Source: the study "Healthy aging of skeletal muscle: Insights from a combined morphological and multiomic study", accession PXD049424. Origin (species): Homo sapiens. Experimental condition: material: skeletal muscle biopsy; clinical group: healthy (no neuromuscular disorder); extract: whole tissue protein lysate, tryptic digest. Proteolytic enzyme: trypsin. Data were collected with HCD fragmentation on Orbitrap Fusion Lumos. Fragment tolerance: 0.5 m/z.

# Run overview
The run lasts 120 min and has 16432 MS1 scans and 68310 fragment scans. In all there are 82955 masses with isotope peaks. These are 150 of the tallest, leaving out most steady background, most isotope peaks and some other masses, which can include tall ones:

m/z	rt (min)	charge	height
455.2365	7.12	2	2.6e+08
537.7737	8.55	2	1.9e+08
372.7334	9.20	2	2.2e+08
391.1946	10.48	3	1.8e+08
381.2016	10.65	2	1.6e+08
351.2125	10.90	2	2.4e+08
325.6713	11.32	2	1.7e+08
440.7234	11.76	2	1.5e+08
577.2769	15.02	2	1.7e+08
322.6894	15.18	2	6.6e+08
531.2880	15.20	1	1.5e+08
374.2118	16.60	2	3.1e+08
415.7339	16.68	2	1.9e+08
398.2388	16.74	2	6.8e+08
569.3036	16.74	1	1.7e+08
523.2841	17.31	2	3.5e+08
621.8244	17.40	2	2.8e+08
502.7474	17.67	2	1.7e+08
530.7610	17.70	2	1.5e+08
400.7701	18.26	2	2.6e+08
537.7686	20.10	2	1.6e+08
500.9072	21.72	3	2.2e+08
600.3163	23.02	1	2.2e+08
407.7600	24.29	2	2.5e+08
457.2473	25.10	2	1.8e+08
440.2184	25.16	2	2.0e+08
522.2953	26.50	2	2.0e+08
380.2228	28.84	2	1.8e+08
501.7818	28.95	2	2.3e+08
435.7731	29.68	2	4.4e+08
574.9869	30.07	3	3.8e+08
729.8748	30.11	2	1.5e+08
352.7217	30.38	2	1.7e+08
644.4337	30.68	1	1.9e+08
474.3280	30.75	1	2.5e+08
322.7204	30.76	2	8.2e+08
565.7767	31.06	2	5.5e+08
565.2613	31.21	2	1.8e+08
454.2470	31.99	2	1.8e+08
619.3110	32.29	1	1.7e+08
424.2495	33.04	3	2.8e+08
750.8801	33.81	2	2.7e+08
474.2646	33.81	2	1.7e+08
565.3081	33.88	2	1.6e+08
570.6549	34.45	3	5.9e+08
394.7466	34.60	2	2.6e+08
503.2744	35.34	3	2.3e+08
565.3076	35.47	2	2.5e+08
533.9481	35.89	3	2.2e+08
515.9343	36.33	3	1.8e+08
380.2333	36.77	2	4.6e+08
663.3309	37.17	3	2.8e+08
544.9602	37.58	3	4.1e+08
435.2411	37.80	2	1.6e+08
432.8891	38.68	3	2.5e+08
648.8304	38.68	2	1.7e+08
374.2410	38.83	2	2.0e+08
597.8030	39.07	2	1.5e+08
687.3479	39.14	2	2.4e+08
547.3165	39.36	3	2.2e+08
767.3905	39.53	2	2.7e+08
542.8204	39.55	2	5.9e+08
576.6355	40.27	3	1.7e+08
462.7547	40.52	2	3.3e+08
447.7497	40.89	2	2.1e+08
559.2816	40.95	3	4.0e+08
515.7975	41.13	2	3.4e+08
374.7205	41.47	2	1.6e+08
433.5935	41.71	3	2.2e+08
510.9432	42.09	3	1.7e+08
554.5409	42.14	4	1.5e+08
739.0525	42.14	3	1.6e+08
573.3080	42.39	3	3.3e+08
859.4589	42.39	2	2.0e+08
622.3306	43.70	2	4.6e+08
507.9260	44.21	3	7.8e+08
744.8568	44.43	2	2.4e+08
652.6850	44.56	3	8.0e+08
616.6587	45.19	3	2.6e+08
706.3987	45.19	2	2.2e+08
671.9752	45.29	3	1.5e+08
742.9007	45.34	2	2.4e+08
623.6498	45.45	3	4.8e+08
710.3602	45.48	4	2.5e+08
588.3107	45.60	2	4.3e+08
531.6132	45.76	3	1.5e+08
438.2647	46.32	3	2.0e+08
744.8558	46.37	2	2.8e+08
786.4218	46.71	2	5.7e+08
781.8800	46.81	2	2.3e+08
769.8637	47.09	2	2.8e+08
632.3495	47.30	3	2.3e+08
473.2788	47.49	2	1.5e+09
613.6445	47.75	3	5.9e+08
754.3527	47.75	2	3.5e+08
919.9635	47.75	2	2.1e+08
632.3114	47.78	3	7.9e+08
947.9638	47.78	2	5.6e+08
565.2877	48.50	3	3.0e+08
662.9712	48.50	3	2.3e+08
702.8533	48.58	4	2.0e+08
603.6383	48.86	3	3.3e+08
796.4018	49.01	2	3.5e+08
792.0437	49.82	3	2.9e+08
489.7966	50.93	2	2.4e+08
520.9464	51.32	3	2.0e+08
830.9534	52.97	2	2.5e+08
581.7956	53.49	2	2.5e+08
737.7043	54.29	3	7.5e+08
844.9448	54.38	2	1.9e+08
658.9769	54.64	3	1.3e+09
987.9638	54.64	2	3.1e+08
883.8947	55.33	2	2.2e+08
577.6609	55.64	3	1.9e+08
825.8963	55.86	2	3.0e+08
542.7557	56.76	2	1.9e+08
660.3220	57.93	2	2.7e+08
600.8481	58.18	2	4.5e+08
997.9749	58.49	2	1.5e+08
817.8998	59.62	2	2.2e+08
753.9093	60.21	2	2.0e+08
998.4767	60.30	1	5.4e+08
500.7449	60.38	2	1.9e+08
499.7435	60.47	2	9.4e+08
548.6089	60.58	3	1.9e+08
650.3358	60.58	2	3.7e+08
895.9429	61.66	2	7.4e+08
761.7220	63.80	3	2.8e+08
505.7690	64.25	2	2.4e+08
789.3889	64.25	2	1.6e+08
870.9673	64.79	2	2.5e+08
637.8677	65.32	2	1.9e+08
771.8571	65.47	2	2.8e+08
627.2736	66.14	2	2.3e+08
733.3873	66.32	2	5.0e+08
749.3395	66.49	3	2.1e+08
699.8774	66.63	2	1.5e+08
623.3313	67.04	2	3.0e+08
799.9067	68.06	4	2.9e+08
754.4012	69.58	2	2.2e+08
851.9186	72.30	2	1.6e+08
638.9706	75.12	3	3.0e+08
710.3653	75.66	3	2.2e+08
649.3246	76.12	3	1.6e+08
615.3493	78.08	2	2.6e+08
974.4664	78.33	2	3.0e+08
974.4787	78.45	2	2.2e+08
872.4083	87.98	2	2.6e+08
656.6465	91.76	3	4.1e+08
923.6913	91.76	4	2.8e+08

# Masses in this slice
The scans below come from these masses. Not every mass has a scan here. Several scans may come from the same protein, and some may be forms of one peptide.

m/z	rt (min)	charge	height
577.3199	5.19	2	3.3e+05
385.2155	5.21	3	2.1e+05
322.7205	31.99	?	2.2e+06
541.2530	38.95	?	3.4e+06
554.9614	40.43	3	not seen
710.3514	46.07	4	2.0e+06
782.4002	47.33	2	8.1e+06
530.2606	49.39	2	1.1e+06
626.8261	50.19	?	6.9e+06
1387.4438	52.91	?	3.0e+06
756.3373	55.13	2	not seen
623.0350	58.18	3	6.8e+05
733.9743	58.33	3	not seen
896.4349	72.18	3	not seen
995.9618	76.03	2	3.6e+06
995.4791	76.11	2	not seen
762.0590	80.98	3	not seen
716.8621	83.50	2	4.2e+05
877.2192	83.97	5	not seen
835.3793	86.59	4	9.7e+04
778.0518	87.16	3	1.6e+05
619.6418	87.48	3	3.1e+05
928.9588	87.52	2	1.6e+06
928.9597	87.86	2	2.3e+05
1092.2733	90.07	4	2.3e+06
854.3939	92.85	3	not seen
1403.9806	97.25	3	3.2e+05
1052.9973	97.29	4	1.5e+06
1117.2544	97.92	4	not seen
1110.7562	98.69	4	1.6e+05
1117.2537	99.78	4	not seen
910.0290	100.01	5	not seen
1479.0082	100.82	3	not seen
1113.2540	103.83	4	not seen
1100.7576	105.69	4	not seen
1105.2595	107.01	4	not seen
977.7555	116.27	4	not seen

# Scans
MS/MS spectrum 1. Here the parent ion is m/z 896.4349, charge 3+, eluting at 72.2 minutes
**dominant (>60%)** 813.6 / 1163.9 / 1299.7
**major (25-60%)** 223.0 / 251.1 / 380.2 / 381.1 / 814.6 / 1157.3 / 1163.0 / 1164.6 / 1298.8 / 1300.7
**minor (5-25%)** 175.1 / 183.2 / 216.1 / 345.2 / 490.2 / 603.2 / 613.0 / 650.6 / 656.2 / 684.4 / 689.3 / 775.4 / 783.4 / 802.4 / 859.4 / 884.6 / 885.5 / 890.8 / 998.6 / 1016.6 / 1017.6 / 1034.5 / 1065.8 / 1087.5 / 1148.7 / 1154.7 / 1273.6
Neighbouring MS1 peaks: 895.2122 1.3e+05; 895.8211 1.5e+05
Annotated peaks:
175.1  y(1)
490.2  y(4)
603.2  y(5)
813.6  y(7)
1016.6  y(18)(2+)
1065.8  y(19)(2+)
1163.0  y(21)(2+)
216.1  b(2)
656.2  b(6)
380.2  b(7)(2+)
998.6  y(9)-NH3
345.2  b(3)-H2O
814.6  y(7) isotope
Sequences that fit:
1. QSFPPVCTHNMLDDSSDPILTTIR | probable
Protein: Glycogen [starch] synthase, muscle (GYS1, P13807)

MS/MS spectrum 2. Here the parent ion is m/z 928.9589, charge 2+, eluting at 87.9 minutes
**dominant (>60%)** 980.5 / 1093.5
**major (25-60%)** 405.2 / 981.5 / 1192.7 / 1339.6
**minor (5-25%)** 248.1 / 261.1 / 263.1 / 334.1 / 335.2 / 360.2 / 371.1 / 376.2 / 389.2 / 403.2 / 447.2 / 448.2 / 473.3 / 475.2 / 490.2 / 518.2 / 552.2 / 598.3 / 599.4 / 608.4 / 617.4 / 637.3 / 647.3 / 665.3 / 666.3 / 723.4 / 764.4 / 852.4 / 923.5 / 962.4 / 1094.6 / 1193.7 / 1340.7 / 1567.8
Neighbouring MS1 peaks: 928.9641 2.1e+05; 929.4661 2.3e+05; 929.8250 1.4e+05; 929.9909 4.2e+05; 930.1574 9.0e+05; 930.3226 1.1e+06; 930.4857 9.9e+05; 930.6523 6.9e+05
Annotated peaks:
248.1  y(2)
335.2  y(3)
448.2  y(4)
608.4  y(6)
723.4  y(7)
852.4  y(8)
923.5  y(9)
980.5  y(10)
1093.5  y(11)
1192.7  y(12)
1339.6  y(13)
1567.8  y(15)
405.2  b(4)
518.2  b(5)
665.3  b(6)
764.4  b(7)
962.4  y(10)-H2O
647.3  b(6)-H2O
490.2  a(5)
637.3  a(6)
666.3  b(6) isotope
981.5  y(10) isotope
1094.6  y(11) isotope
1193.7  y(12) isotope
1340.7  y(13) isotope
Sequences that fit:
1. AAFDIFVLGAEDGCISTK | probable
Protein: Troponin C, slow skeletal and cardiac muscles (TNNC1, P63316)

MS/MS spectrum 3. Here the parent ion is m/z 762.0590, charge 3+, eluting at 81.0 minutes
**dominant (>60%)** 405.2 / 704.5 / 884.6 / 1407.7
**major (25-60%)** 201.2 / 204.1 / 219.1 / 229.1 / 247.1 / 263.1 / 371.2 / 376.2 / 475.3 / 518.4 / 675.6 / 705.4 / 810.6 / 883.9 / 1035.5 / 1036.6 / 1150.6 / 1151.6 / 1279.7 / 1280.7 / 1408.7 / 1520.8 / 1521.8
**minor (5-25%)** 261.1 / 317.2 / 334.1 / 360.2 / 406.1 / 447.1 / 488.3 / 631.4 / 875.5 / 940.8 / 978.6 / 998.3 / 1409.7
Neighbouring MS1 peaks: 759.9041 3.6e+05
Compared with scan 2, this peptide measures about 427.25 Da heavier. The peaks in common include scan 2's b(4). Shifted by that mass: scan 2's y(4) to 875.5 (y(8) here), y(6) to 1035.5 (y(10) here), y(7) to 1150.6 (y(11) here), y(8) to 1279.7 (y(12) here), y(10) to 1407.7 (y(14) here).
Annotated peaks:
204.1  y(2)
317.2  y(3)
875.5  y(8)
978.6  y(9)
1035.5  y(10)
1150.6  y(11)
1279.7  y(12)
1407.7  y(14)
704.5  y(14)(2+)
1520.8  y(15)
810.6  y(16)(2+)
883.9  y(17)(2+)
940.8  y(18)(2+)
998.3  y(19)(2+)
405.2  b(4)
631.4  y(12)-H2O(2+)
518.4  b(5) or y(10)(2+)
675.6  y(6) or y(13)(2+)
406.1  b(4) isotope
1036.6  y(10) isotope
1151.6  y(11) isotope
1280.7  y(12) isotope
1408.7  y(14) isotope
1521.8  y(15) isotope
Sequences that fit:
1. AAFDIFVLGAEDGCISTKELGK | probable
Protein: Troponin C, slow skeletal and cardiac muscles (TNNC1, P63316)

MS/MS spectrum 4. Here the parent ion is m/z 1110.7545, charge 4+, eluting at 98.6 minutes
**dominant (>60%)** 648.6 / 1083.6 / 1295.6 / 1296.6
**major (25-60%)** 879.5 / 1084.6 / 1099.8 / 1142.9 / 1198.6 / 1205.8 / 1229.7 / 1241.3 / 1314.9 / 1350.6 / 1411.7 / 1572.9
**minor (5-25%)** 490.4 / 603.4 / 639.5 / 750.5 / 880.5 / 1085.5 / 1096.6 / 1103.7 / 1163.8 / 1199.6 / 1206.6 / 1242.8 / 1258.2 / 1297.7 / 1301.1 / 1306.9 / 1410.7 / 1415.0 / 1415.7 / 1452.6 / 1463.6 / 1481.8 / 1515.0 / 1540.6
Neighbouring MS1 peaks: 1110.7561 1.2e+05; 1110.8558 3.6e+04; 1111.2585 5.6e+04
Annotated peaks:
603.4  y(5)
750.5  y(6)
879.5  y(7)
1083.6  y(9)
1198.6  y(10)
1295.6  y(11)
648.6  y(11)(2+)
1410.7  y(12)
1481.8  y(13)
1415.7  b(24)(2+)
1572.9  b(27)(2+)
1306.9  b(22)-H2O(2+)
490.4  y(4) or b(4)
1084.6  y(9) isotope
1199.6  y(10) isotope
1296.6  y(11) isotope
Sequences that fit:
1. LKPESMYETWEDDMDGIHIVAFAEEADPDGFEFLETLK with a sodium ion in place of a proton (+21.982 Da) (unlocalised) | uncertain
Protein: Calsequestrin-1 (CASQ1, P31415), if the peptide is right

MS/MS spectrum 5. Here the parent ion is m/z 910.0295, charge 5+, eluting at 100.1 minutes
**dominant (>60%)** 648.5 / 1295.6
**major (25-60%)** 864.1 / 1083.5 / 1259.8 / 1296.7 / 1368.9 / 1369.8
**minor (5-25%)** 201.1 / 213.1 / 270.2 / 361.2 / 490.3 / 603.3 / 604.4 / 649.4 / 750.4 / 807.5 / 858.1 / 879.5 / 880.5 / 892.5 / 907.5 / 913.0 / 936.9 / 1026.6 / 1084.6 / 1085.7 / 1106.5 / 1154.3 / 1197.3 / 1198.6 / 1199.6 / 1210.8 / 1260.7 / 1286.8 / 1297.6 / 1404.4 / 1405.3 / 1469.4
Annotated peaks:
361.2  y(3)
490.3  y(4)
603.3  y(5)
750.4  y(6)
879.5  y(7)
1026.6  y(8)
1083.5  y(9)
1198.6  y(10)
1295.6  y(11)
648.5  y(11)(2+)
1106.5  b(9)
1259.8  b(21)(2+)
864.1  b(22)(3+)
1368.9  b(23)(2+)
913.0  b(23)(3+)
1404.4  b(24)(2+)
880.5  y(7) isotope
1084.6  y(9) isotope
1199.6  y(10) isotope
1296.7  y(11) isotope
Sequences that fit:
1. KLKPESMYETWEDDMDGIHIVAFAEEADPDGFEFLETLK | probable
Protein: Calsequestrin-1 (CASQ1, P31415)

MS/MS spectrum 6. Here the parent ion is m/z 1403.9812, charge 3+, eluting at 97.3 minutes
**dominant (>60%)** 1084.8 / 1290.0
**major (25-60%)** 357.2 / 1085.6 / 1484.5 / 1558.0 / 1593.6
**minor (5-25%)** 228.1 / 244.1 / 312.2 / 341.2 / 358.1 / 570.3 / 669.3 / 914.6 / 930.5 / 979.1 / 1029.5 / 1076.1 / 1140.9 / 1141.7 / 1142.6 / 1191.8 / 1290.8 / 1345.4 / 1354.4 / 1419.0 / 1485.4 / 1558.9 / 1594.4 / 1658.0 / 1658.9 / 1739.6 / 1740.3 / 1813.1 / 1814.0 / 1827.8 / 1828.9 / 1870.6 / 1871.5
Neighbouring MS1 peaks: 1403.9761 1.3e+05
Annotated peaks:
312.2  y(2)
570.3  y(4)
669.3  y(5)
930.5  y(7)
1029.5  y(8)
979.1  y(16)(2+)
1084.8  y(18)(2+)
1141.7  y(19)(2+)
1290.0  y(22)(2+)
1419.0  y(24)(2+)
1558.0  y(26)(2+)
1593.6  y(27)(2+)
1658.0  y(28)(2+)
1739.6  y(29)(2+)
1870.6  y(31)(2+)
228.1  b(2)
357.2  b(3)
1827.8  b(15)
914.6  b(15)(2+)
1191.8  b(20)(2+)
1076.1  y(18)-H2O(2+)
1484.5  y(25)(2+) or b(12)-H2O
358.1  b(3) isotope
Sequences that fit:
1. LNEIDFYEAFMEEPVTIPDKPN(deam)SEEEIVNFVEEHR | favoured
Protein: Calsequestrin-1 (CASQ1, P31415), if the peptide is right

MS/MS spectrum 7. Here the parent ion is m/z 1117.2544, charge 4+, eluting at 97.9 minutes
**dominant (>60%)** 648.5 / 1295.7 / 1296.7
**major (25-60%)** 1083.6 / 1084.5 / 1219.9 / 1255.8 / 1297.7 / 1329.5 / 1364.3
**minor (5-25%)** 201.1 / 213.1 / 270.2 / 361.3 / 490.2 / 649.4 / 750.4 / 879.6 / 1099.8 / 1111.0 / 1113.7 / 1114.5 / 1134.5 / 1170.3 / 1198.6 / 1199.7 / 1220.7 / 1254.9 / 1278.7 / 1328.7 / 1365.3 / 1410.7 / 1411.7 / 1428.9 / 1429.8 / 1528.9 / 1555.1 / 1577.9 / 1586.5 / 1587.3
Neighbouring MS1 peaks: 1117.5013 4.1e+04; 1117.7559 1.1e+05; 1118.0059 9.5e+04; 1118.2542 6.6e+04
Annotated peaks:
361.3  y(3)
490.2  y(4)
750.4  y(6)
879.6  y(7)
1083.6  y(9)
1198.6  y(10)
1295.7  y(11)
648.5  y(11)(2+)
1410.7  y(12)
1113.7  b(18)(2+)
1170.3  b(19)(2+)
1219.9  b(20)(2+)
1328.7  b(22)(2+)
1364.3  b(23)(2+)
1428.9  b(24)(2+)
1528.9  b(26)(2+)
1586.5  b(27)(2+)
1278.7  y(11)-NH3
1254.9  b(21)(2+) or y(32)-H2O(3+)
1199.7  y(10) isotope
1296.7  y(11) isotope
1411.7  y(12) isotope
Sequences that fit:
1. LKPESMYETW(diox)EDDM(ox)DGIHIVAFAEEADPDGFEFLETLK | outside chance
2. LKPESM(ox)YETW(diox)EDDMDGIHIVAFAEEADPDGFEFLETLK | outside chance
Same sequence; the site is what is uncertain.
Protein: Calsequestrin-1 (CASQ1, P31415), if the peptide is right

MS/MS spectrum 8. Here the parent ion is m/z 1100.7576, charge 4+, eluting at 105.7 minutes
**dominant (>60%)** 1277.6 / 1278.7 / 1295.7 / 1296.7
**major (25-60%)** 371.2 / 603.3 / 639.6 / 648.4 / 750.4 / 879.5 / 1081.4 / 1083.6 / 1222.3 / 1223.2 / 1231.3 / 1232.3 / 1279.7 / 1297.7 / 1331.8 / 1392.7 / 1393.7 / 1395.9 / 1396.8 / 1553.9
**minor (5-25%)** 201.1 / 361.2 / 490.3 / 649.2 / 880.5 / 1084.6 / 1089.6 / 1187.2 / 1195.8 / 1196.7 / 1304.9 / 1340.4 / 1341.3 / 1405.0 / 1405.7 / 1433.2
Annotated peaks: none made
Sequences that fit: no confident match

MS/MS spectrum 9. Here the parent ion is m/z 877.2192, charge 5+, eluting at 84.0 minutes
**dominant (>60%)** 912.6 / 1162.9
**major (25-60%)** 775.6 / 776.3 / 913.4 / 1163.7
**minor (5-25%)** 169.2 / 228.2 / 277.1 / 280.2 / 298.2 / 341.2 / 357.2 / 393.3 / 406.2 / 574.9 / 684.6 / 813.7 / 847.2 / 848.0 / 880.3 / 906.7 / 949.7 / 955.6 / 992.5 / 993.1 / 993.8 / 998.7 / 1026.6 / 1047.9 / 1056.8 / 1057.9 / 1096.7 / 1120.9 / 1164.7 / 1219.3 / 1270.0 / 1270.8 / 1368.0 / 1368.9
Annotated peaks:
1056.8  y(17)(2+)
775.6  y(19)(3+)
1219.3  y(20)(2+)
1270.0  y(21)(2+)
847.2  y(21)(3+)
1368.0  y(23)(2+)
912.6  y(23)(3+)
228.2  b(2)
357.2  b(3)
955.6  y(7)-NH3 or y(24)(3+)
992.5  y(16)(2+) or y(25)-H2O(3+)
1162.9  y(19)(2+) or y(29)(3+)
Sequences that fit:
1. LNEIDFYEAFM(ox)EEPVTIPDKPNSEEEIVNFVEEHRR as its M+1 isotope | favoured
2. LNEIDFYEAFM(ox)EEPVTIPDKPNSEEEIVN(deam)FVEEHRR | outside chance
3. LNEIDFYEAFM(ox)EEPVTIPDKPN(deam)SEEEIVNFVEEHRR | outside chance
Protein: Calsequestrin-1 (CASQ1, P31415)

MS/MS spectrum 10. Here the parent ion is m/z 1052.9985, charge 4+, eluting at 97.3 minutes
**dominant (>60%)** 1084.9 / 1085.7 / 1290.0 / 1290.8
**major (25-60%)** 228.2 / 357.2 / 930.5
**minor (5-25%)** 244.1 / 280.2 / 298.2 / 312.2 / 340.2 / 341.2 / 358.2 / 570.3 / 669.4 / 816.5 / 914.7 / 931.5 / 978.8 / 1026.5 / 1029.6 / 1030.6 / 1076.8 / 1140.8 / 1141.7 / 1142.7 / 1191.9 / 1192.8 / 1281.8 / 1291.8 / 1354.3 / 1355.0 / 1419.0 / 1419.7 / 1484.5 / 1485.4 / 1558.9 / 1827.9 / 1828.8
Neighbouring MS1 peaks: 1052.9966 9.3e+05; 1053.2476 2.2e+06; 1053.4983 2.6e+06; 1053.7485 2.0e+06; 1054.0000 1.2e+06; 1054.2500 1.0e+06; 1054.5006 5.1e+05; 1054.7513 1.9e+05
Annotated peaks:
312.2  y(2)
570.3  y(4)
669.4  y(5)
816.5  y(6)
930.5  y(7)
1029.6  y(8)
1142.7  y(9)
978.8  y(16)(2+)
1084.9  y(18)(2+)
1290.0  y(22)(2+)
1354.3  y(23)(2+)
1419.0  y(24)(2+)
1484.5  y(25)(2+)
228.2  b(2)
357.2  b(3)
340.2  b(3)-NH3
914.7  y(15)(2+) or b(15)(2+)
1191.9  y(20)(2+) or b(20)(2+)
1827.9  y(15) or b(15)
358.2  b(3) isotope
931.5  y(7) isotope
1030.6  y(8) isotope
Sequences that fit:
1. LNEIDFYEAFMEEPVTIPDKPNSEEEIVNFVEEHR | secure
Protein: Calsequestrin-1 (CASQ1, P31415)

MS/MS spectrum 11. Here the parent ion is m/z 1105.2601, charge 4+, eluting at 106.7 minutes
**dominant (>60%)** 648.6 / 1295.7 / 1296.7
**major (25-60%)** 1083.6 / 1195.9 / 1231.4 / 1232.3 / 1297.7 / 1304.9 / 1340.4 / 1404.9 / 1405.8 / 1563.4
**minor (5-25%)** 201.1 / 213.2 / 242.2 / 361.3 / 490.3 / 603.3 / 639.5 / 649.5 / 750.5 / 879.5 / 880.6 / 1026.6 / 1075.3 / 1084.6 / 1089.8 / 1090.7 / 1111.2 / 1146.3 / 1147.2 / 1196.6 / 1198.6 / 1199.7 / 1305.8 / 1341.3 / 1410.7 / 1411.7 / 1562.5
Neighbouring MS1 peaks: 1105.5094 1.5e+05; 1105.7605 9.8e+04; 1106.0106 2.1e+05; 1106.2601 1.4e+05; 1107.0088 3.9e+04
Against scan 5, this peptide measures about 128.10 Da lighter. Recurring here: scan 5's y(5), y(6), y(7), y(8), y(9), y(10), y(11) and y(11)(2+). Shifted by that mass, divided by the ion's charge: scan 5's b(21)(2+) to 1195.9 (b(20)(2+) here), b(23)(2+) to 1304.9 (b(22)(2+) here), b(24)(2+) to 1340.4 (b(23)(2+) here).
Annotated peaks:
361.3  y(3)
490.3  y(4)
603.3  y(5)
750.5  y(6)
879.5  y(7)
1026.6  y(8)
1083.6  y(9)
1198.6  y(10)
1295.7  y(11)
648.6  y(11)(2+)
1410.7  y(12)
242.2  b(2)
1089.8  b(18)(2+)
1146.3  b(19)(2+)
1195.9  b(20)(2+)
1231.4  b(21)(2+)
1304.9  b(22)(2+)
1340.4  b(23)(2+)
1404.9  b(24)(2+)
1562.5  b(27)(2+)
880.6  y(7) isotope
1084.6  y(9) isotope
1199.7  y(10) isotope
1296.7  y(11) isotope
1411.7  y(12) isotope
Sequences that fit:
1. LKPESMYETWEDDMDGIHIVAFAEEADPDGFEFLETLK | secure
Protein: Calsequestrin-1 (CASQ1, P31415)

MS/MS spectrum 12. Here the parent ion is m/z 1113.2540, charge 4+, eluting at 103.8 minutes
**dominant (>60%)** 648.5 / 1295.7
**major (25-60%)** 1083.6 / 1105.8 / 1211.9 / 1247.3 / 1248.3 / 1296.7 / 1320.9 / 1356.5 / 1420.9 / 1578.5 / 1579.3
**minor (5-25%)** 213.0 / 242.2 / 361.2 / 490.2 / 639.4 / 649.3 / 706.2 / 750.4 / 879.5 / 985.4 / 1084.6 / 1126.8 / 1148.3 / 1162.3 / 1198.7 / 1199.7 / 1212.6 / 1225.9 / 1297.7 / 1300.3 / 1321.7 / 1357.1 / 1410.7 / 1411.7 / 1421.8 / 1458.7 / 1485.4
Against scan 11, the neutral mass is about 31.98 Da heavier. Recurring here: scan 11's y(3), y(4), y(6), y(7), y(9), y(10), y(11) and y(11)(2+). Shifted by that mass, divided by the ion's charge: scan 11's b(18)(2+) to 1105.8, b(19)(2+) to 1162.3, b(20)(2+) to 1211.9, b(21)(2+) to 1247.3, b(22)(2+) to 1320.9.
Annotated peaks:
361.2  y(3)
490.2  y(4)
750.4  y(6)
879.5  y(7)
1083.6  y(9)
1198.7  y(10)
1295.7  y(11)
648.5  y(11)(2+)
242.2  b(2)
1105.8  b(18)(2+)
1162.3  b(19)(2+)
1211.9  b(20)(2+)
1247.3  b(21)(2+)
1320.9  b(22)(2+)
1356.5  b(23)(2+)
1420.9  b(24)(2+)
1485.4  b(25)(2+)
1578.5  b(27)(2+)
706.2  b(11)(2+) or y(12)(2+)
1410.7  y(12) or b(11)
1084.6  y(9) isotope
1199.7  y(10) isotope
1296.7  y(11) isotope
Sequences that fit:
1. LKPESM(ox)YETWEDDM(ox)DGIHIVAFAEEADPDGFEFLETLK | probable
Protein: Calsequestrin-1 (CASQ1, P31415)

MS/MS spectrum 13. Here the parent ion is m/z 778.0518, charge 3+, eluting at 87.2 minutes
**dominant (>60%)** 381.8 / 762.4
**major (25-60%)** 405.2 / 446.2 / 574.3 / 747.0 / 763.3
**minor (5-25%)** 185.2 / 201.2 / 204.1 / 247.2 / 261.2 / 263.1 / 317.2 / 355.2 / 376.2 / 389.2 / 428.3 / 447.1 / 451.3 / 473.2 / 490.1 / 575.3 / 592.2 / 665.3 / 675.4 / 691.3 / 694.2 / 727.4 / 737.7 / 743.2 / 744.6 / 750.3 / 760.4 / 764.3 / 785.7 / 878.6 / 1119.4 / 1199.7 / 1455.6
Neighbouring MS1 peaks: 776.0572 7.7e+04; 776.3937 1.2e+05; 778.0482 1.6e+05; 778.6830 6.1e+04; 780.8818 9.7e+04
Annotated peaks: none made
Sequences that fit: no peptide assigned

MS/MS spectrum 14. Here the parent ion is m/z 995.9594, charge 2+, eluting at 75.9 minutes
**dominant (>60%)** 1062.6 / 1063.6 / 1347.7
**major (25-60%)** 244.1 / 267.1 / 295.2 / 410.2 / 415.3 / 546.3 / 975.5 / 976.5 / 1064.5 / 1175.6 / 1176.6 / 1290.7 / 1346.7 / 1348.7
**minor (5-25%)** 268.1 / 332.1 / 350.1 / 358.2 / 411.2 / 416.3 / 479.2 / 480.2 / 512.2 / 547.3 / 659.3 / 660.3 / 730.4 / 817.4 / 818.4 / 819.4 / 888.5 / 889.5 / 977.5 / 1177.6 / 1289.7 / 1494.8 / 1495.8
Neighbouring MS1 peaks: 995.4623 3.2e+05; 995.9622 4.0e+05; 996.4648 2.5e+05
Annotated peaks:
244.1  y(2)
358.2  y(3)
415.3  y(4)
546.3  y(5)
659.3  y(6)
730.4  y(7)
817.4  y(8)
888.5  y(9)
975.5  y(10)
1062.6  y(11)
1175.6  y(12)
1290.7  y(13)
1347.7  y(14)
1494.8  y(15)
295.2  b(2)
410.2  b(3)
479.2  b(4)-H2O
267.1  a(2)
1348.7  y(14) isotope
1495.8  y(15) isotope
Sequences that fit:
1. FFDSFGN(deam)LSSASAIMGNPK | favoured
Protein: Hemoglobin subunit gamma-2 (HBG2, P69892) (or a close relative), if the peptide is right

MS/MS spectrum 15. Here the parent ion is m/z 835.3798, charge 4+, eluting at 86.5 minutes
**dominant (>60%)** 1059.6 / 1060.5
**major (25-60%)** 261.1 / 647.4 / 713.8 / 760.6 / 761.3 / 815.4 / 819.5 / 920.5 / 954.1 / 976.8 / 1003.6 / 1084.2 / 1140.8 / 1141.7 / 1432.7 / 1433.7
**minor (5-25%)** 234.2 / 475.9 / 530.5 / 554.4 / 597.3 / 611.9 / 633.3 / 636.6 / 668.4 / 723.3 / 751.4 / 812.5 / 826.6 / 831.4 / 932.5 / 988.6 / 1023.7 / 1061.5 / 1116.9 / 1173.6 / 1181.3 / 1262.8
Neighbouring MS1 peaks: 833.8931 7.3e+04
Annotated peaks:
234.2  y(2)
597.3  y(5)
668.4  y(6)
815.4  y(7)
1059.6  y(9)
530.5  y(9)(2+)
1432.7  y(12)
1023.7  y(17)(2+)
1116.9  y(19)(2+)
1181.3  y(20)(2+)
831.4  b(7)
554.4  b(9)(2+)
611.9  b(10)(2+)
647.4  b(11)(2+)
954.1  b(16)(2+)
636.6  b(16)(3+)
1084.2  b(18)(2+)
723.3  b(18)(3+)
1140.8  b(19)(2+)
1262.8  b(21)(2+)
1060.5  y(9) isotope
1433.7  y(12) isotope
Sequences that fit:
1. DSEHYKAFEDAAEEFHPYIPFFATFDSK | secure
Protein: Calsequestrin-1 (CASQ1, P31415)

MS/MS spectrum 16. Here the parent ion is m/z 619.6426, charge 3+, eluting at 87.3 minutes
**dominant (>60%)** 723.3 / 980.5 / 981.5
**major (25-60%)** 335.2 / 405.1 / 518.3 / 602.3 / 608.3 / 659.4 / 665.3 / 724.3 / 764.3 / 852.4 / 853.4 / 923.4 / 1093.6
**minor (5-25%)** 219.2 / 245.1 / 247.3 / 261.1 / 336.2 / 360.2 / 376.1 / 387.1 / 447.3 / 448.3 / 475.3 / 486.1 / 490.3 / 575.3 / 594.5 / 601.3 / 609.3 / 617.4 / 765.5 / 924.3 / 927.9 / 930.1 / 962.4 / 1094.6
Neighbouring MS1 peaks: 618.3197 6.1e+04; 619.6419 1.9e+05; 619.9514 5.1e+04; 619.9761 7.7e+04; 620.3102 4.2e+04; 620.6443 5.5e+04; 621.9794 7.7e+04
The same neutral mass as scan 2, in a different charge state. Recurring here: that scan's y(3), y(4), y(6), y(7), y(8), y(9), y(10) and y(11).
Annotated peaks:
335.2  y(3)
448.3  y(4)
608.3  y(6)
723.3  y(7)
852.4  y(8)
923.4  y(9)
980.5  y(10)
1093.6  y(11)
405.1  b(4)
518.3  b(5)
665.3  b(6)
764.3  b(7)
962.4  y(10)-H2O
387.1  b(4)-H2O
490.3  a(5)
609.3  y(6) isotope
724.3  y(7) isotope
765.5  b(7) isotope
853.4  y(8) isotope
924.3  y(9) isotope
981.5  y(10) isotope
1094.6  y(11) isotope
Sequences that fit:
1. AAFDIFVLGAEDGCISTK | probable
Protein: Troponin C, slow skeletal and cardiac muscles (TNNC1, P63316)

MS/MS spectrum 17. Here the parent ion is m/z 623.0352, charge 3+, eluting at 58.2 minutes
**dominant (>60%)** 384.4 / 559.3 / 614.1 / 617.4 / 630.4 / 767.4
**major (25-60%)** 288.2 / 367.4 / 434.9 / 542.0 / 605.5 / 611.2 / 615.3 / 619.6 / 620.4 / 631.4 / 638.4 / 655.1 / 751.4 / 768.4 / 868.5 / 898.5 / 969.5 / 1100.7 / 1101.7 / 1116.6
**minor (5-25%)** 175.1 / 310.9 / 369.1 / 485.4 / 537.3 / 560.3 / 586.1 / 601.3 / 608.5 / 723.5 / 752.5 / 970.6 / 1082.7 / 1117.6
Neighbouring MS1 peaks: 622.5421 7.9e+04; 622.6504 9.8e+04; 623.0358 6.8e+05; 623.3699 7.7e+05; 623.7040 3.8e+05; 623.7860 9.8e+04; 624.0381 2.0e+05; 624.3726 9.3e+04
Annotated peaks:
175.1  y(1)
630.4  y(6)
767.4  y(7)
384.4  y(7)(2+)
868.5  y(8)
434.9  y(8)(2+)
969.5  y(9)
485.4  y(9)(2+)
1116.6  y(10)
537.3  b(5)
638.4  b(6)
898.5  b(8)
1100.7  b(10)
619.6  b(11)(2+)
655.1  b(12)(2+)
1082.7  b(10)-H2O
542.0  b(10)-H2O(2+)
723.5  a(7)
559.3  y(5) or y(10)(2+)
751.4  b(7) or y(14)(2+)
617.4  p-H2O(3+)
631.4  y(6) isotope
768.4  y(7) isotope
970.6  y(9) isotope
1101.7  b(10) isotope
1117.6  y(10) isotope
Sequences that fit:
1. RLPVATIFTTHATLLGR | secure
Protein: Glycogen [starch] synthase, muscle (GYS1, P13807)

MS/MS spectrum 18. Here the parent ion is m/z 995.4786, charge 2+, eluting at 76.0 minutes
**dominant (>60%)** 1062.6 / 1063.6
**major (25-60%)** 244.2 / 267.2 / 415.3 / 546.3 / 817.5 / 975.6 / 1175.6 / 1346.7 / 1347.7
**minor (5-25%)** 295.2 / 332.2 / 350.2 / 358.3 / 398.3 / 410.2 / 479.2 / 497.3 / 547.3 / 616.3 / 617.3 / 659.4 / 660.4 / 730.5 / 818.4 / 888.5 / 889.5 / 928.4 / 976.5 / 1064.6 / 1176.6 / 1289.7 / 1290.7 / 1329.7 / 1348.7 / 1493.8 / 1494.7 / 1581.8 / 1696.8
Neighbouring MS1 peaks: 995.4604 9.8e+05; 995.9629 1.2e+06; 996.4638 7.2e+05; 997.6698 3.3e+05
Annotated peaks:
244.2  y(2)
358.3  y(3)
415.3  y(4)
546.3  y(5)
659.4  y(6)
730.5  y(7)
817.5  y(8)
888.5  y(9)
975.6  y(10)
1062.6  y(11)
1175.6  y(12)
1289.7  y(13)
1346.7  y(14)
1493.8  y(15)
295.2  b(2)
410.2  b(3)
497.3  b(4)
928.4  b(8)
398.3  y(4)-NH3
1329.7  y(14)-NH3
479.2  b(4)-H2O
267.2  a(2)
616.3  a(5)
547.3  y(5) isotope
660.4  y(6) isotope
818.4  y(8) isotope
889.5  y(9) isotope
976.5  y(10) isotope
1063.6  y(11) isotope
1176.6  y(12) isotope
1290.7  y(13) isotope
1347.7  y(14) isotope
1494.7  y(15) isotope
Sequences that fit:
1. FFDSFGNLSSASAIMGNPK | probable
Protein: Hemoglobin subunit gamma-2 (HBG2, P69892) (or a close relative)

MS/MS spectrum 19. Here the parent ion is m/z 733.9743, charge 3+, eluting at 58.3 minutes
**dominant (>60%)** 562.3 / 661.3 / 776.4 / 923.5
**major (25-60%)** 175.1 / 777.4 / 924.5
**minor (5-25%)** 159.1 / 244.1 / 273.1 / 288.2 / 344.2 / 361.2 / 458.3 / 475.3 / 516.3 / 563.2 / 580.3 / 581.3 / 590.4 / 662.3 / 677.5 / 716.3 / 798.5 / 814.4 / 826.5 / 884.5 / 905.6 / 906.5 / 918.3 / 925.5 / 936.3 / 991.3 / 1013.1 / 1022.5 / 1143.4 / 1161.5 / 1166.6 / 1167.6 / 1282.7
Annotated peaks: none made
Sequences that fit: unknown

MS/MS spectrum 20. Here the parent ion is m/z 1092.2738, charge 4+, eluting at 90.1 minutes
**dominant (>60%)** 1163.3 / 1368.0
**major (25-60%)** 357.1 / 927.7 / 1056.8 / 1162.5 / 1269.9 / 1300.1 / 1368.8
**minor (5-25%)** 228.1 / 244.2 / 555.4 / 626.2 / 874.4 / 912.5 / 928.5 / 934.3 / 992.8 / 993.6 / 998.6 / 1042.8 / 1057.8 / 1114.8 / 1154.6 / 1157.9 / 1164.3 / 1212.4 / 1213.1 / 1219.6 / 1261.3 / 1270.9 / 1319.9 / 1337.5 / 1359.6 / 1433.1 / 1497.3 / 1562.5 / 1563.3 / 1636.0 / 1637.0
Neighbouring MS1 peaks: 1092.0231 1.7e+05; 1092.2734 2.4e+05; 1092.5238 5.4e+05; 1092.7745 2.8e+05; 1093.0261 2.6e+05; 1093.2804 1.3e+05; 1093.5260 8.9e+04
Annotated peaks:
1056.8  y(17)(2+)
1114.8  y(18)(2+)
1163.3  y(19)(2+)
1219.6  y(20)(2+)
1269.9  y(21)(2+)
1319.9  y(22)(2+)
1368.0  y(23)(2+)
912.5  y(23)(3+)
1433.1  y(24)(2+)
1497.3  y(25)(2+)
998.6  y(25)(3+)
1562.5  y(26)(2+)
1636.0  y(27)(2+)
1157.9  y(29)(3+)
1212.4  y(30)(3+)
1337.5  y(33)(3+)
228.1  b(2)
357.1  b(3)
1261.3  y(21)-H2O(2+) or y(31)(3+)
1359.6  y(23)-H2O(2+) or y(23)-NH3(2+)
Sequences that fit:
1. LNEIDFYEAFMEEPVTIPDKPNSEEEIVN(deam)FVEEHRR | outside chance
2. LNEIDFYEAFMEEPVTIPDKPNSEEEIVNFVEEHRR as its M+1 isotope | outside chance
3. LNEIDFYEAFMEEPVTIPDKPN(deam)SEEEIVNFVEEHRR | outside chance
Protein: Calsequestrin-1 (CASQ1, P31415), if the peptide is right

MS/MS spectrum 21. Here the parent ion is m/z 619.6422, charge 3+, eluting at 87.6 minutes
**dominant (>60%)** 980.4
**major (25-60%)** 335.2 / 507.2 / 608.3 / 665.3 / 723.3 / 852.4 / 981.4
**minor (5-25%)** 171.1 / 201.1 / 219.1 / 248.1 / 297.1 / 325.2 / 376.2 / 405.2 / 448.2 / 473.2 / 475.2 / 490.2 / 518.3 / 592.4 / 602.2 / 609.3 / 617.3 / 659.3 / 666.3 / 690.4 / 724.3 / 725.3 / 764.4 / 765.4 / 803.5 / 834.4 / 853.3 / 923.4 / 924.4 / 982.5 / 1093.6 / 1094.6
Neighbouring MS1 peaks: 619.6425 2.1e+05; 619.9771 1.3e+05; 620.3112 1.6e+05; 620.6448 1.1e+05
The same precursor as scan 16 and at about the same time. Recurring here: scan 16's y(3), y(4), y(6), y(7), y(8), y(9), y(10) and y(11).
Annotated peaks:
248.1  y(2)
335.2  y(3)
448.2  y(4)
608.3  y(6)
723.3  y(7)
852.4  y(8)
923.4  y(9)
980.4  y(10)
1093.6  y(11)
405.2  b(4)
518.3  b(5)
665.3  b(6)
764.4  b(7)
834.4  y(8)-H2O
609.3  y(6) isotope
666.3  b(6) isotope
724.3  y(7) isotope
765.4  b(7) isotope
853.3  y(8) isotope
924.4  y(9) isotope
981.4  y(10) isotope
1094.6  y(11) isotope
Sequences that fit:
1. AAFDIFVLGAEDGCISTK | probable
Protein: Troponin C, slow skeletal and cardiac muscles (TNNC1, P63316)

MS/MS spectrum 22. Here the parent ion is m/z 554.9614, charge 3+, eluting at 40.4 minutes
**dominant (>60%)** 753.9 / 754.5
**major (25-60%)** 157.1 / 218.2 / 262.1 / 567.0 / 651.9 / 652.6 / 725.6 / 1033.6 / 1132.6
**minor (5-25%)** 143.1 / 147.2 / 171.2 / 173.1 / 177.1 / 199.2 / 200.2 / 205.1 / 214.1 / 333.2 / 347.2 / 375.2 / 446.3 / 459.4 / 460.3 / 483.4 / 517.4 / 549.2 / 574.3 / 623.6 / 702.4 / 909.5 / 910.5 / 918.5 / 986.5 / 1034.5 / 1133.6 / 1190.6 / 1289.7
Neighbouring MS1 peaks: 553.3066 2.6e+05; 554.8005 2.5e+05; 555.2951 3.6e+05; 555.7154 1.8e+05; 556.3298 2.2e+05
Annotated peaks:
147.2  y(1)
218.2  y(2)
459.4  y(5)
574.3  y(6)
702.4  y(7)
918.5  y(9)
1033.6  y(10)
517.4  y(10)(2+)
1132.6  y(11)
567.0  y(11)(2+)
623.6  y(12)(2+)
651.9  y(13)(2+)
725.6  y(14)(2+)
753.9  y(15)(2+)
157.1  b(2)
214.1  b(3)
333.2  a(4)
549.2  p-H2O(3+)
1034.5  y(10) isotope
1133.6  y(11) isotope
Sequences that fit:
1. GVGFGLVDSEKDAAVAK | secure
Protein: Calsequestrin-1 (CASQ1, P31415)

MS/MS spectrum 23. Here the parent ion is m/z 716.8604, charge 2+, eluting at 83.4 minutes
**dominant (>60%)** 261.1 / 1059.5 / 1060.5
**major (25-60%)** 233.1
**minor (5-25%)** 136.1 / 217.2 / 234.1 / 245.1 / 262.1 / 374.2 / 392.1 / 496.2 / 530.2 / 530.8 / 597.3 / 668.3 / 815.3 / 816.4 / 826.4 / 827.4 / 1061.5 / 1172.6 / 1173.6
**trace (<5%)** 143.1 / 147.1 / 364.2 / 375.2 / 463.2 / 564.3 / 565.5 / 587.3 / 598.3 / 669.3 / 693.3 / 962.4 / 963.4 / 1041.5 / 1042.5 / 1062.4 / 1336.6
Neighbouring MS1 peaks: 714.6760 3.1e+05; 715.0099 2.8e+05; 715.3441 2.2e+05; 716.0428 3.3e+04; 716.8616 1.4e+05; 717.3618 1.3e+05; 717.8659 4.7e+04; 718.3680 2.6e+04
Relative to scan 15, this peptide measures about 1905.78 Da lighter. Shared peaks include that scan's y(2), y(5), y(6), y(7), y(9) and y(9)(2+).
Annotated peaks:
147.1  y(1)
234.1  y(2)
496.2  y(4)
597.3  y(5)
668.3  y(6)
815.3  y(7)
962.4  y(8)
1059.5  y(9)
530.2  y(9)(2+)
1172.6  y(10)
587.3  y(10)(2+)
261.1  b(2)
374.2  b(3)
217.2  y(2)-NH3
1041.5  y(9)-H2O
1042.5  y(9)-NH3
233.1  a(2)
136.1  immonium Y
375.2  b(3) isotope
598.3  y(5) isotope
669.3  y(6) isotope
963.4  y(8) isotope
Sequences that fit:
1. PYIPFFATFDSK | secure
Protein: Calsequestrin-1 (CASQ1, P31415)

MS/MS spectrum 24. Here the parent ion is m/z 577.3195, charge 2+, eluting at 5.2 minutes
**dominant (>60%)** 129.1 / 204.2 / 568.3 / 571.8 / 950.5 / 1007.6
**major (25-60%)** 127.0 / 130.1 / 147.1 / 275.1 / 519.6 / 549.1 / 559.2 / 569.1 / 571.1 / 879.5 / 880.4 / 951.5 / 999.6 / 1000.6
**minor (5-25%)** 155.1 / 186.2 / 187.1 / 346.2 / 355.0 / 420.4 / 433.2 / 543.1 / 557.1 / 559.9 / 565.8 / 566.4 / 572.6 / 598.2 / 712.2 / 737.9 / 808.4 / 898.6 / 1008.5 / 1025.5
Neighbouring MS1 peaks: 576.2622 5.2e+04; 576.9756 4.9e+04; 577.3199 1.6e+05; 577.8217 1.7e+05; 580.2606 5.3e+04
Annotated peaks:
147.1  y(1)
204.2  y(2)
275.1  y(3)
346.2  y(4)
898.6  y(9)
999.6  y(10)
549.1  y(11)(2+)
155.1  b(2)
598.2  b(6)
808.4  b(8)
879.5  b(9)
950.5  b(10)
1007.6  b(11)
129.1  y(1)-H2O
186.2  y(2)-H2O
127.0  a(2)
568.3  p-H2O(2+)
951.5  b(10) isotope
1000.6  y(10) isotope
1008.5  b(11) isotope
Sequences that fit:
1. GPTGERPLAAGK | secure
Protein: Myosin light chain kinase 2, skeletal/cardiac muscle (MYLK2, Q9H1R3)

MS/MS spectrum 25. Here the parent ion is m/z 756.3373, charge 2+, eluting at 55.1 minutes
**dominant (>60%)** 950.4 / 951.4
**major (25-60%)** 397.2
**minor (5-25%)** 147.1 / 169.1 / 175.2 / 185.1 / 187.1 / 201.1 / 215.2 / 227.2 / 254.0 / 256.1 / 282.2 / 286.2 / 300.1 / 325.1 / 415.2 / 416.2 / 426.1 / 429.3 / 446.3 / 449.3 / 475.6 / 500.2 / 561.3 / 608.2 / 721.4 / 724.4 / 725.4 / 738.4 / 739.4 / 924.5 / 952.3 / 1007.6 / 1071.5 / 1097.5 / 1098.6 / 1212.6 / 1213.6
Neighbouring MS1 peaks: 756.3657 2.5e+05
Annotated peaks:
175.2  y(1)
446.3  y(4)
561.3  y(5)
724.4  y(6)
950.4  y(8)
475.6  y(8)(2+)
1097.5  y(9)
1212.6  y(10)
187.1  b(2)
300.1  b(3)
415.2  b(4)
429.3  y(4)-NH3
169.1  b(2)-H2O
282.2  b(3)-H2O
397.2  b(4)-H2O
1098.6  y(9) isotope
Sequences that fit:
1. EGLDFPEYDGVDR | secure
Protein: Calsequestrin-1 (CASQ1, P31415)

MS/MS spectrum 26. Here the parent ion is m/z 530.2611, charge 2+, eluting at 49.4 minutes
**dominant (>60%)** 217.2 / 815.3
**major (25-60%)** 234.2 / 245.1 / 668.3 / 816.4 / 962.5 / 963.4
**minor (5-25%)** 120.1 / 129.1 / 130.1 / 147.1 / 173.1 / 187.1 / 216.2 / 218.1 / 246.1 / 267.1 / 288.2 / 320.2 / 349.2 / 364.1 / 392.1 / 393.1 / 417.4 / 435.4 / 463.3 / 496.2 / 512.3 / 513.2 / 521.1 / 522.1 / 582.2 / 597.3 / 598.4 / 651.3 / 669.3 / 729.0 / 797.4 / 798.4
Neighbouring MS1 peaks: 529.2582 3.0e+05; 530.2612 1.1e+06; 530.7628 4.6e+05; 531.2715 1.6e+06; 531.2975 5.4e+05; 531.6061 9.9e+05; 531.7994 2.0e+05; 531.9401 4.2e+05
Compared with scan 23, the neutral mass is about 373.20 Da lighter. Shared peaks include that scan's y(1), y(2), y(4), y(5), y(6), y(7) and y(8).
Annotated peaks:
147.1  y(1)
234.2  y(2)
349.2  y(3)
496.2  y(4)
597.3  y(5)
668.3  y(6)
815.3  y(7)
962.5  y(8)
245.1  b(2)
392.1  b(3)
463.3  b(4)
129.1  y(1)-H2O
216.2  y(2)-H2O
651.3  y(6)-NH3
797.4  y(7)-H2O
217.2  a(2)
364.1  a(3)
120.1  immonium F
598.4  y(5) isotope
669.3  y(6) isotope
816.4  y(7) isotope
963.4  y(8) isotope
Sequences that fit:
1. PFFATFDSK | secure
Protein: Calsequestrin-1 (CASQ1, P31415)

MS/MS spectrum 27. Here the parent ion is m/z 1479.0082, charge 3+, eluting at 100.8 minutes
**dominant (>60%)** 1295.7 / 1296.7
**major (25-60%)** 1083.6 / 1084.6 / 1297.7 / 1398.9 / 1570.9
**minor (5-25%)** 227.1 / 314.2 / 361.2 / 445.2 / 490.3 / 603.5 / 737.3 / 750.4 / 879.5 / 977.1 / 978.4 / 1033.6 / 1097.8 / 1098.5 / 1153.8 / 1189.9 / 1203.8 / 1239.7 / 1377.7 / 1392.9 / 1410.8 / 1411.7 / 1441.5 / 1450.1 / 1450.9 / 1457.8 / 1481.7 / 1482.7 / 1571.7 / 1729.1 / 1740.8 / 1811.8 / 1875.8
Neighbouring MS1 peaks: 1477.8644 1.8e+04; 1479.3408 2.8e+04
Annotated peaks:
361.2  y(3)
490.3  y(4)
603.5  y(5)
750.4  y(6)
879.5  y(7)
1083.6  y(9)
1295.7  y(11)
1410.8  y(12)
1481.7  y(13)
1189.9  y(21)(2+)
1729.1  y(30)(2+)
978.4  b(8)
1097.8  b(18)(2+)
1153.8  b(19)(2+)
1203.8  b(20)(2+)
1084.6  y(9) isotope
1296.7  y(11) isotope
1411.7  y(12) isotope
1482.7  y(13) isotope
Sequences that fit:
1. LKPESMYETWEDDM(ox)DGIHIVAFAEEADPDGFEFLETLK as its M+1 isotope | favoured
2. LKPESM(ox)YETWEDDMDGIHIVAFAEEADPDGFEFLETLK as its M+1 isotope | outside chance
Same sequence; the site is what is uncertain.
Protein: Calsequestrin-1 (CASQ1, P31415)

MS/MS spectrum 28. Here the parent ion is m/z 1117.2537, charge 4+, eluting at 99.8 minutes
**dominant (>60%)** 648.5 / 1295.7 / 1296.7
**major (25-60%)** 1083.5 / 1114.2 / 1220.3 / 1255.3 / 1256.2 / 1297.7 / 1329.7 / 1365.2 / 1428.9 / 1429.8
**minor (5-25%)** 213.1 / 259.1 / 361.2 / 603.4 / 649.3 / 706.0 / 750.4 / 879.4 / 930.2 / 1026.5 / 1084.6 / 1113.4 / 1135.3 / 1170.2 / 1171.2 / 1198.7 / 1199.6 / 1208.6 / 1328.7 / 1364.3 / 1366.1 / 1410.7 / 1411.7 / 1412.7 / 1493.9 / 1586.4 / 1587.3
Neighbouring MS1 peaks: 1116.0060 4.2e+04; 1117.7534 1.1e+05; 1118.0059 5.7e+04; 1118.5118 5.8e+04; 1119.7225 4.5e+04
Annotated peaks:
361.2  y(3)
603.4  y(5)
750.4  y(6)
879.4  y(7)
1026.5  y(8)
1083.5  y(9)
1198.7  y(10)
1295.7  y(11)
648.5  y(11)(2+)
1410.7  y(12)
706.0  y(12)(2+)
1170.2  b(19)(2+)
1255.3  b(21)(2+)
1328.7  b(22)(2+)
1364.3  b(23)(2+)
1428.9  b(24)(2+)
1586.4  b(27)(2+)
1084.6  y(9) isotope
1199.6  y(10) isotope
1296.7  y(11) isotope
1411.7  y(12) isotope
Sequences that fit:
1. LKPESMYETW(diox)EDDM(ox)DGIHIVAFAEEADPDGFEFLETLK | outside chance
Protein: Calsequestrin-1 (CASQ1, P31415), if the peptide is right

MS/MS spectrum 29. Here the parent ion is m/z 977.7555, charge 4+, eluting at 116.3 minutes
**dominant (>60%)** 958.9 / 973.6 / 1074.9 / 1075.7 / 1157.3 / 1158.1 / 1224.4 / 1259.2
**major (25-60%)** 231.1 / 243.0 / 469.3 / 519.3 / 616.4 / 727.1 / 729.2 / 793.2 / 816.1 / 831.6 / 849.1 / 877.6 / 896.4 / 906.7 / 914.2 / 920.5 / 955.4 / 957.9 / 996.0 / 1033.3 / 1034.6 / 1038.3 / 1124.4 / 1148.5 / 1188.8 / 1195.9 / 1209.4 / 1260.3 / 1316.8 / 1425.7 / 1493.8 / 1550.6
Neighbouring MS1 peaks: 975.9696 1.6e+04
Annotated peaks:
831.6  y(8)
1033.3  y(10)
896.4  y(18)(2+)
1074.9  y(21)(2+)
1124.4  y(22)(2+)
1259.2  y(25)(2+)
877.6  y(26)(3+)
920.5  y(27)(3+)
1493.8  y(29)(2+)
996.0  y(29)(3+)
973.6  p-H2O(4+)
Sequences that fit:
1. QFEM(ox)EELILELAAQVLEDKGVGFGLVDSEKDAAVAK | probable
Protein: Calsequestrin-1 (CASQ1, P31415)

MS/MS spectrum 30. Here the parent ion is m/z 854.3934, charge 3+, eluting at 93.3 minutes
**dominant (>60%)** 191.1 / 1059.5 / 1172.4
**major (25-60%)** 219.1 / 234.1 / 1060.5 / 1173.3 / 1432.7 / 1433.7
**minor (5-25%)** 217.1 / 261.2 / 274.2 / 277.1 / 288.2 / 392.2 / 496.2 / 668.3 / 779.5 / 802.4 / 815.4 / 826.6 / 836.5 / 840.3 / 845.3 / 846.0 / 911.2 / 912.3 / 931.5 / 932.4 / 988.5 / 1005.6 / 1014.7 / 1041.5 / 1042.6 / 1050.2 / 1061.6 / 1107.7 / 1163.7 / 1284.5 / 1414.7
Annotated peaks:
234.1  y(2)
496.2  y(4)
668.3  y(6)
815.4  y(7)
1059.5  y(9)
1432.7  y(12)
1014.7  y(17)(2+)
1050.2  y(18)(2+)
1107.7  y(19)(2+)
219.1  b(2)
845.3  b(8)
217.1  y(2)-NH3
1005.6  y(17)-H2O(2+)
191.1  a(2)
1172.4  y(20)(2+) or y(10)
1060.5  y(9) isotope
1433.7  y(12) isotope
Sequences that fit:
1. AFEDAAEE(-h2o)FHPYIPFFATFDSK | outside chance
2. AFEDAAE(-h2o)EFHPYIPFFATFDSK | outside chance
3. AFED(-h2o)AAEEFHPYIPFFATFDSK | outside chance
Same sequence; the site is what is uncertain.
Protein: Calsequestrin-1 (CASQ1, P31415)

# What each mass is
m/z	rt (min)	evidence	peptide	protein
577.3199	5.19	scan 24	GPTGERPLAAGK	MYLK2
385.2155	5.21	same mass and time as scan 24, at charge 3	GPTGERPLAAGK	MYLK2
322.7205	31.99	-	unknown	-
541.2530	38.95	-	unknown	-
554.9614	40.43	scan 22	GVGFGLVDSEKDAAVAK	CASQ1
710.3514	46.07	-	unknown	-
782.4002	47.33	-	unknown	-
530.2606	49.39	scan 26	PFFATFDSK	CASQ1
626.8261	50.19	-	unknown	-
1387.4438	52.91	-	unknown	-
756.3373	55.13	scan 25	EGLDFPEYDGVDR	CASQ1
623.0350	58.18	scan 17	RLPVATIFTTHATLLGR	GYS1
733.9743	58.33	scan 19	unknown	-
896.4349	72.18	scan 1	QSFPPVCTHNMLDDSSDPILTTIR	GYS1
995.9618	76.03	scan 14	FFDSFGN(deam)LSSASAIMGNPK (uncertain)	HBG2 (or a close relative), if the peptide is right
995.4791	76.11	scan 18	FFDSFGNLSSASAIMGNPK	HBG2 (or a close relative)
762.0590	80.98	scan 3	AAFDIFVLGAEDGCISTKELGK	TNNC1
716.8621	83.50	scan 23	PYIPFFATFDSK	CASQ1
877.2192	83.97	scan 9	LNEIDFYEAFM(ox)EEPVTIPDKPNSEEEIVNFVEEHRR as its M+1 isotope (modification uncertain)	CASQ1
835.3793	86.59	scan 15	DSEHYKAFEDAAEEFHPYIPFFATFDSK	CASQ1
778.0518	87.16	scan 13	unknown	-
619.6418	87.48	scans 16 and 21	AAFDIFVLGAEDGCISTK	TNNC1
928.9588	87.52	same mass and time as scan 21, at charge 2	AAFDIFVLGAEDGCISTK	TNNC1
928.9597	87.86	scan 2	AAFDIFVLGAEDGCISTK	TNNC1
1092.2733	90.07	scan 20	LNEIDFYEAFMEEPVTIPDKPNSEEEIVN(deam)FVEEHRR (only a guess)	CASQ1, if the peptide is right
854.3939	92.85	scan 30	AFEDAAEE(-h2o)FHPYIPFFATFDSK (site uncertain)	CASQ1
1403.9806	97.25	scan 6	LNEIDFYEAFMEEPVTIPDKPN(deam)SEEEIVNFVEEHR (uncertain)	CASQ1, if the peptide is right
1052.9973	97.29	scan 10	LNEIDFYEAFMEEPVTIPDKPNSEEEIVNFVEEHR	CASQ1
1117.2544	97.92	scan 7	LKPESMYETW(diox)EDDM(ox)DGIHIVAFAEEADPDGFEFLETLK (only a guess)	CASQ1, if the peptide is right
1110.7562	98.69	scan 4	LKPESMYETWEDDMDGIHIVAFAEEADPDGFEFLETLK plus a sodium ion in place of a proton (+21.982 Da), site not determined (only a guess)	CASQ1, if the peptide is right
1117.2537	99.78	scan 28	LKPESMYETW(diox)EDDM(ox)DGIHIVAFAEEADPDGFEFLETLK (only a guess)	CASQ1, if the peptide is right
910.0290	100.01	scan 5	KLKPESMYETWEDDMDGIHIVAFAEEADPDGFEFLETLK	CASQ1
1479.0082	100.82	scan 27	LKPESMYETWEDDM(ox)DGIHIVAFAEEADPDGFEFLETLK as its M+1 isotope (site uncertain)	CASQ1
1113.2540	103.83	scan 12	LKPESM(ox)YETWEDDM(ox)DGIHIVAFAEEADPDGFEFLETLK	CASQ1
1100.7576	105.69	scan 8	unknown	-
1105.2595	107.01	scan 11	LKPESMYETWEDDMDGIHIVAFAEEADPDGFEFLETLK	CASQ1
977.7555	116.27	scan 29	QFEM(ox)EELILELAAQVLEDKGVGFGLVDSEKDAAVAK	CASQ1

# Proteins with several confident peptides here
- Scans 1 and 17: 2 peptides of Glycogen [starch] synthase, muscle (GYS1, P13807). These scans cover residues 195-211 and 438-461 of its 737 residues.
- Scans 2, 3, 16 and 21: 2 peptides of Troponin C, slow skeletal and cardiac muscles (TNNC1, P63316). These scans cover residues 22-43 of its 161 residues.
- Scans 5, 9, 10, 11, 12, 15, 22, 23, 25, 26, 27, 29 and 30: 11 peptides of Calsequestrin-1 (CASQ1, P31415). These scans cover residues 36-48, 84-119, 190-217, 226-261 and 266-304 of its 396 residues. Scans 4, 6, 7, 20 and 28 may belong here too.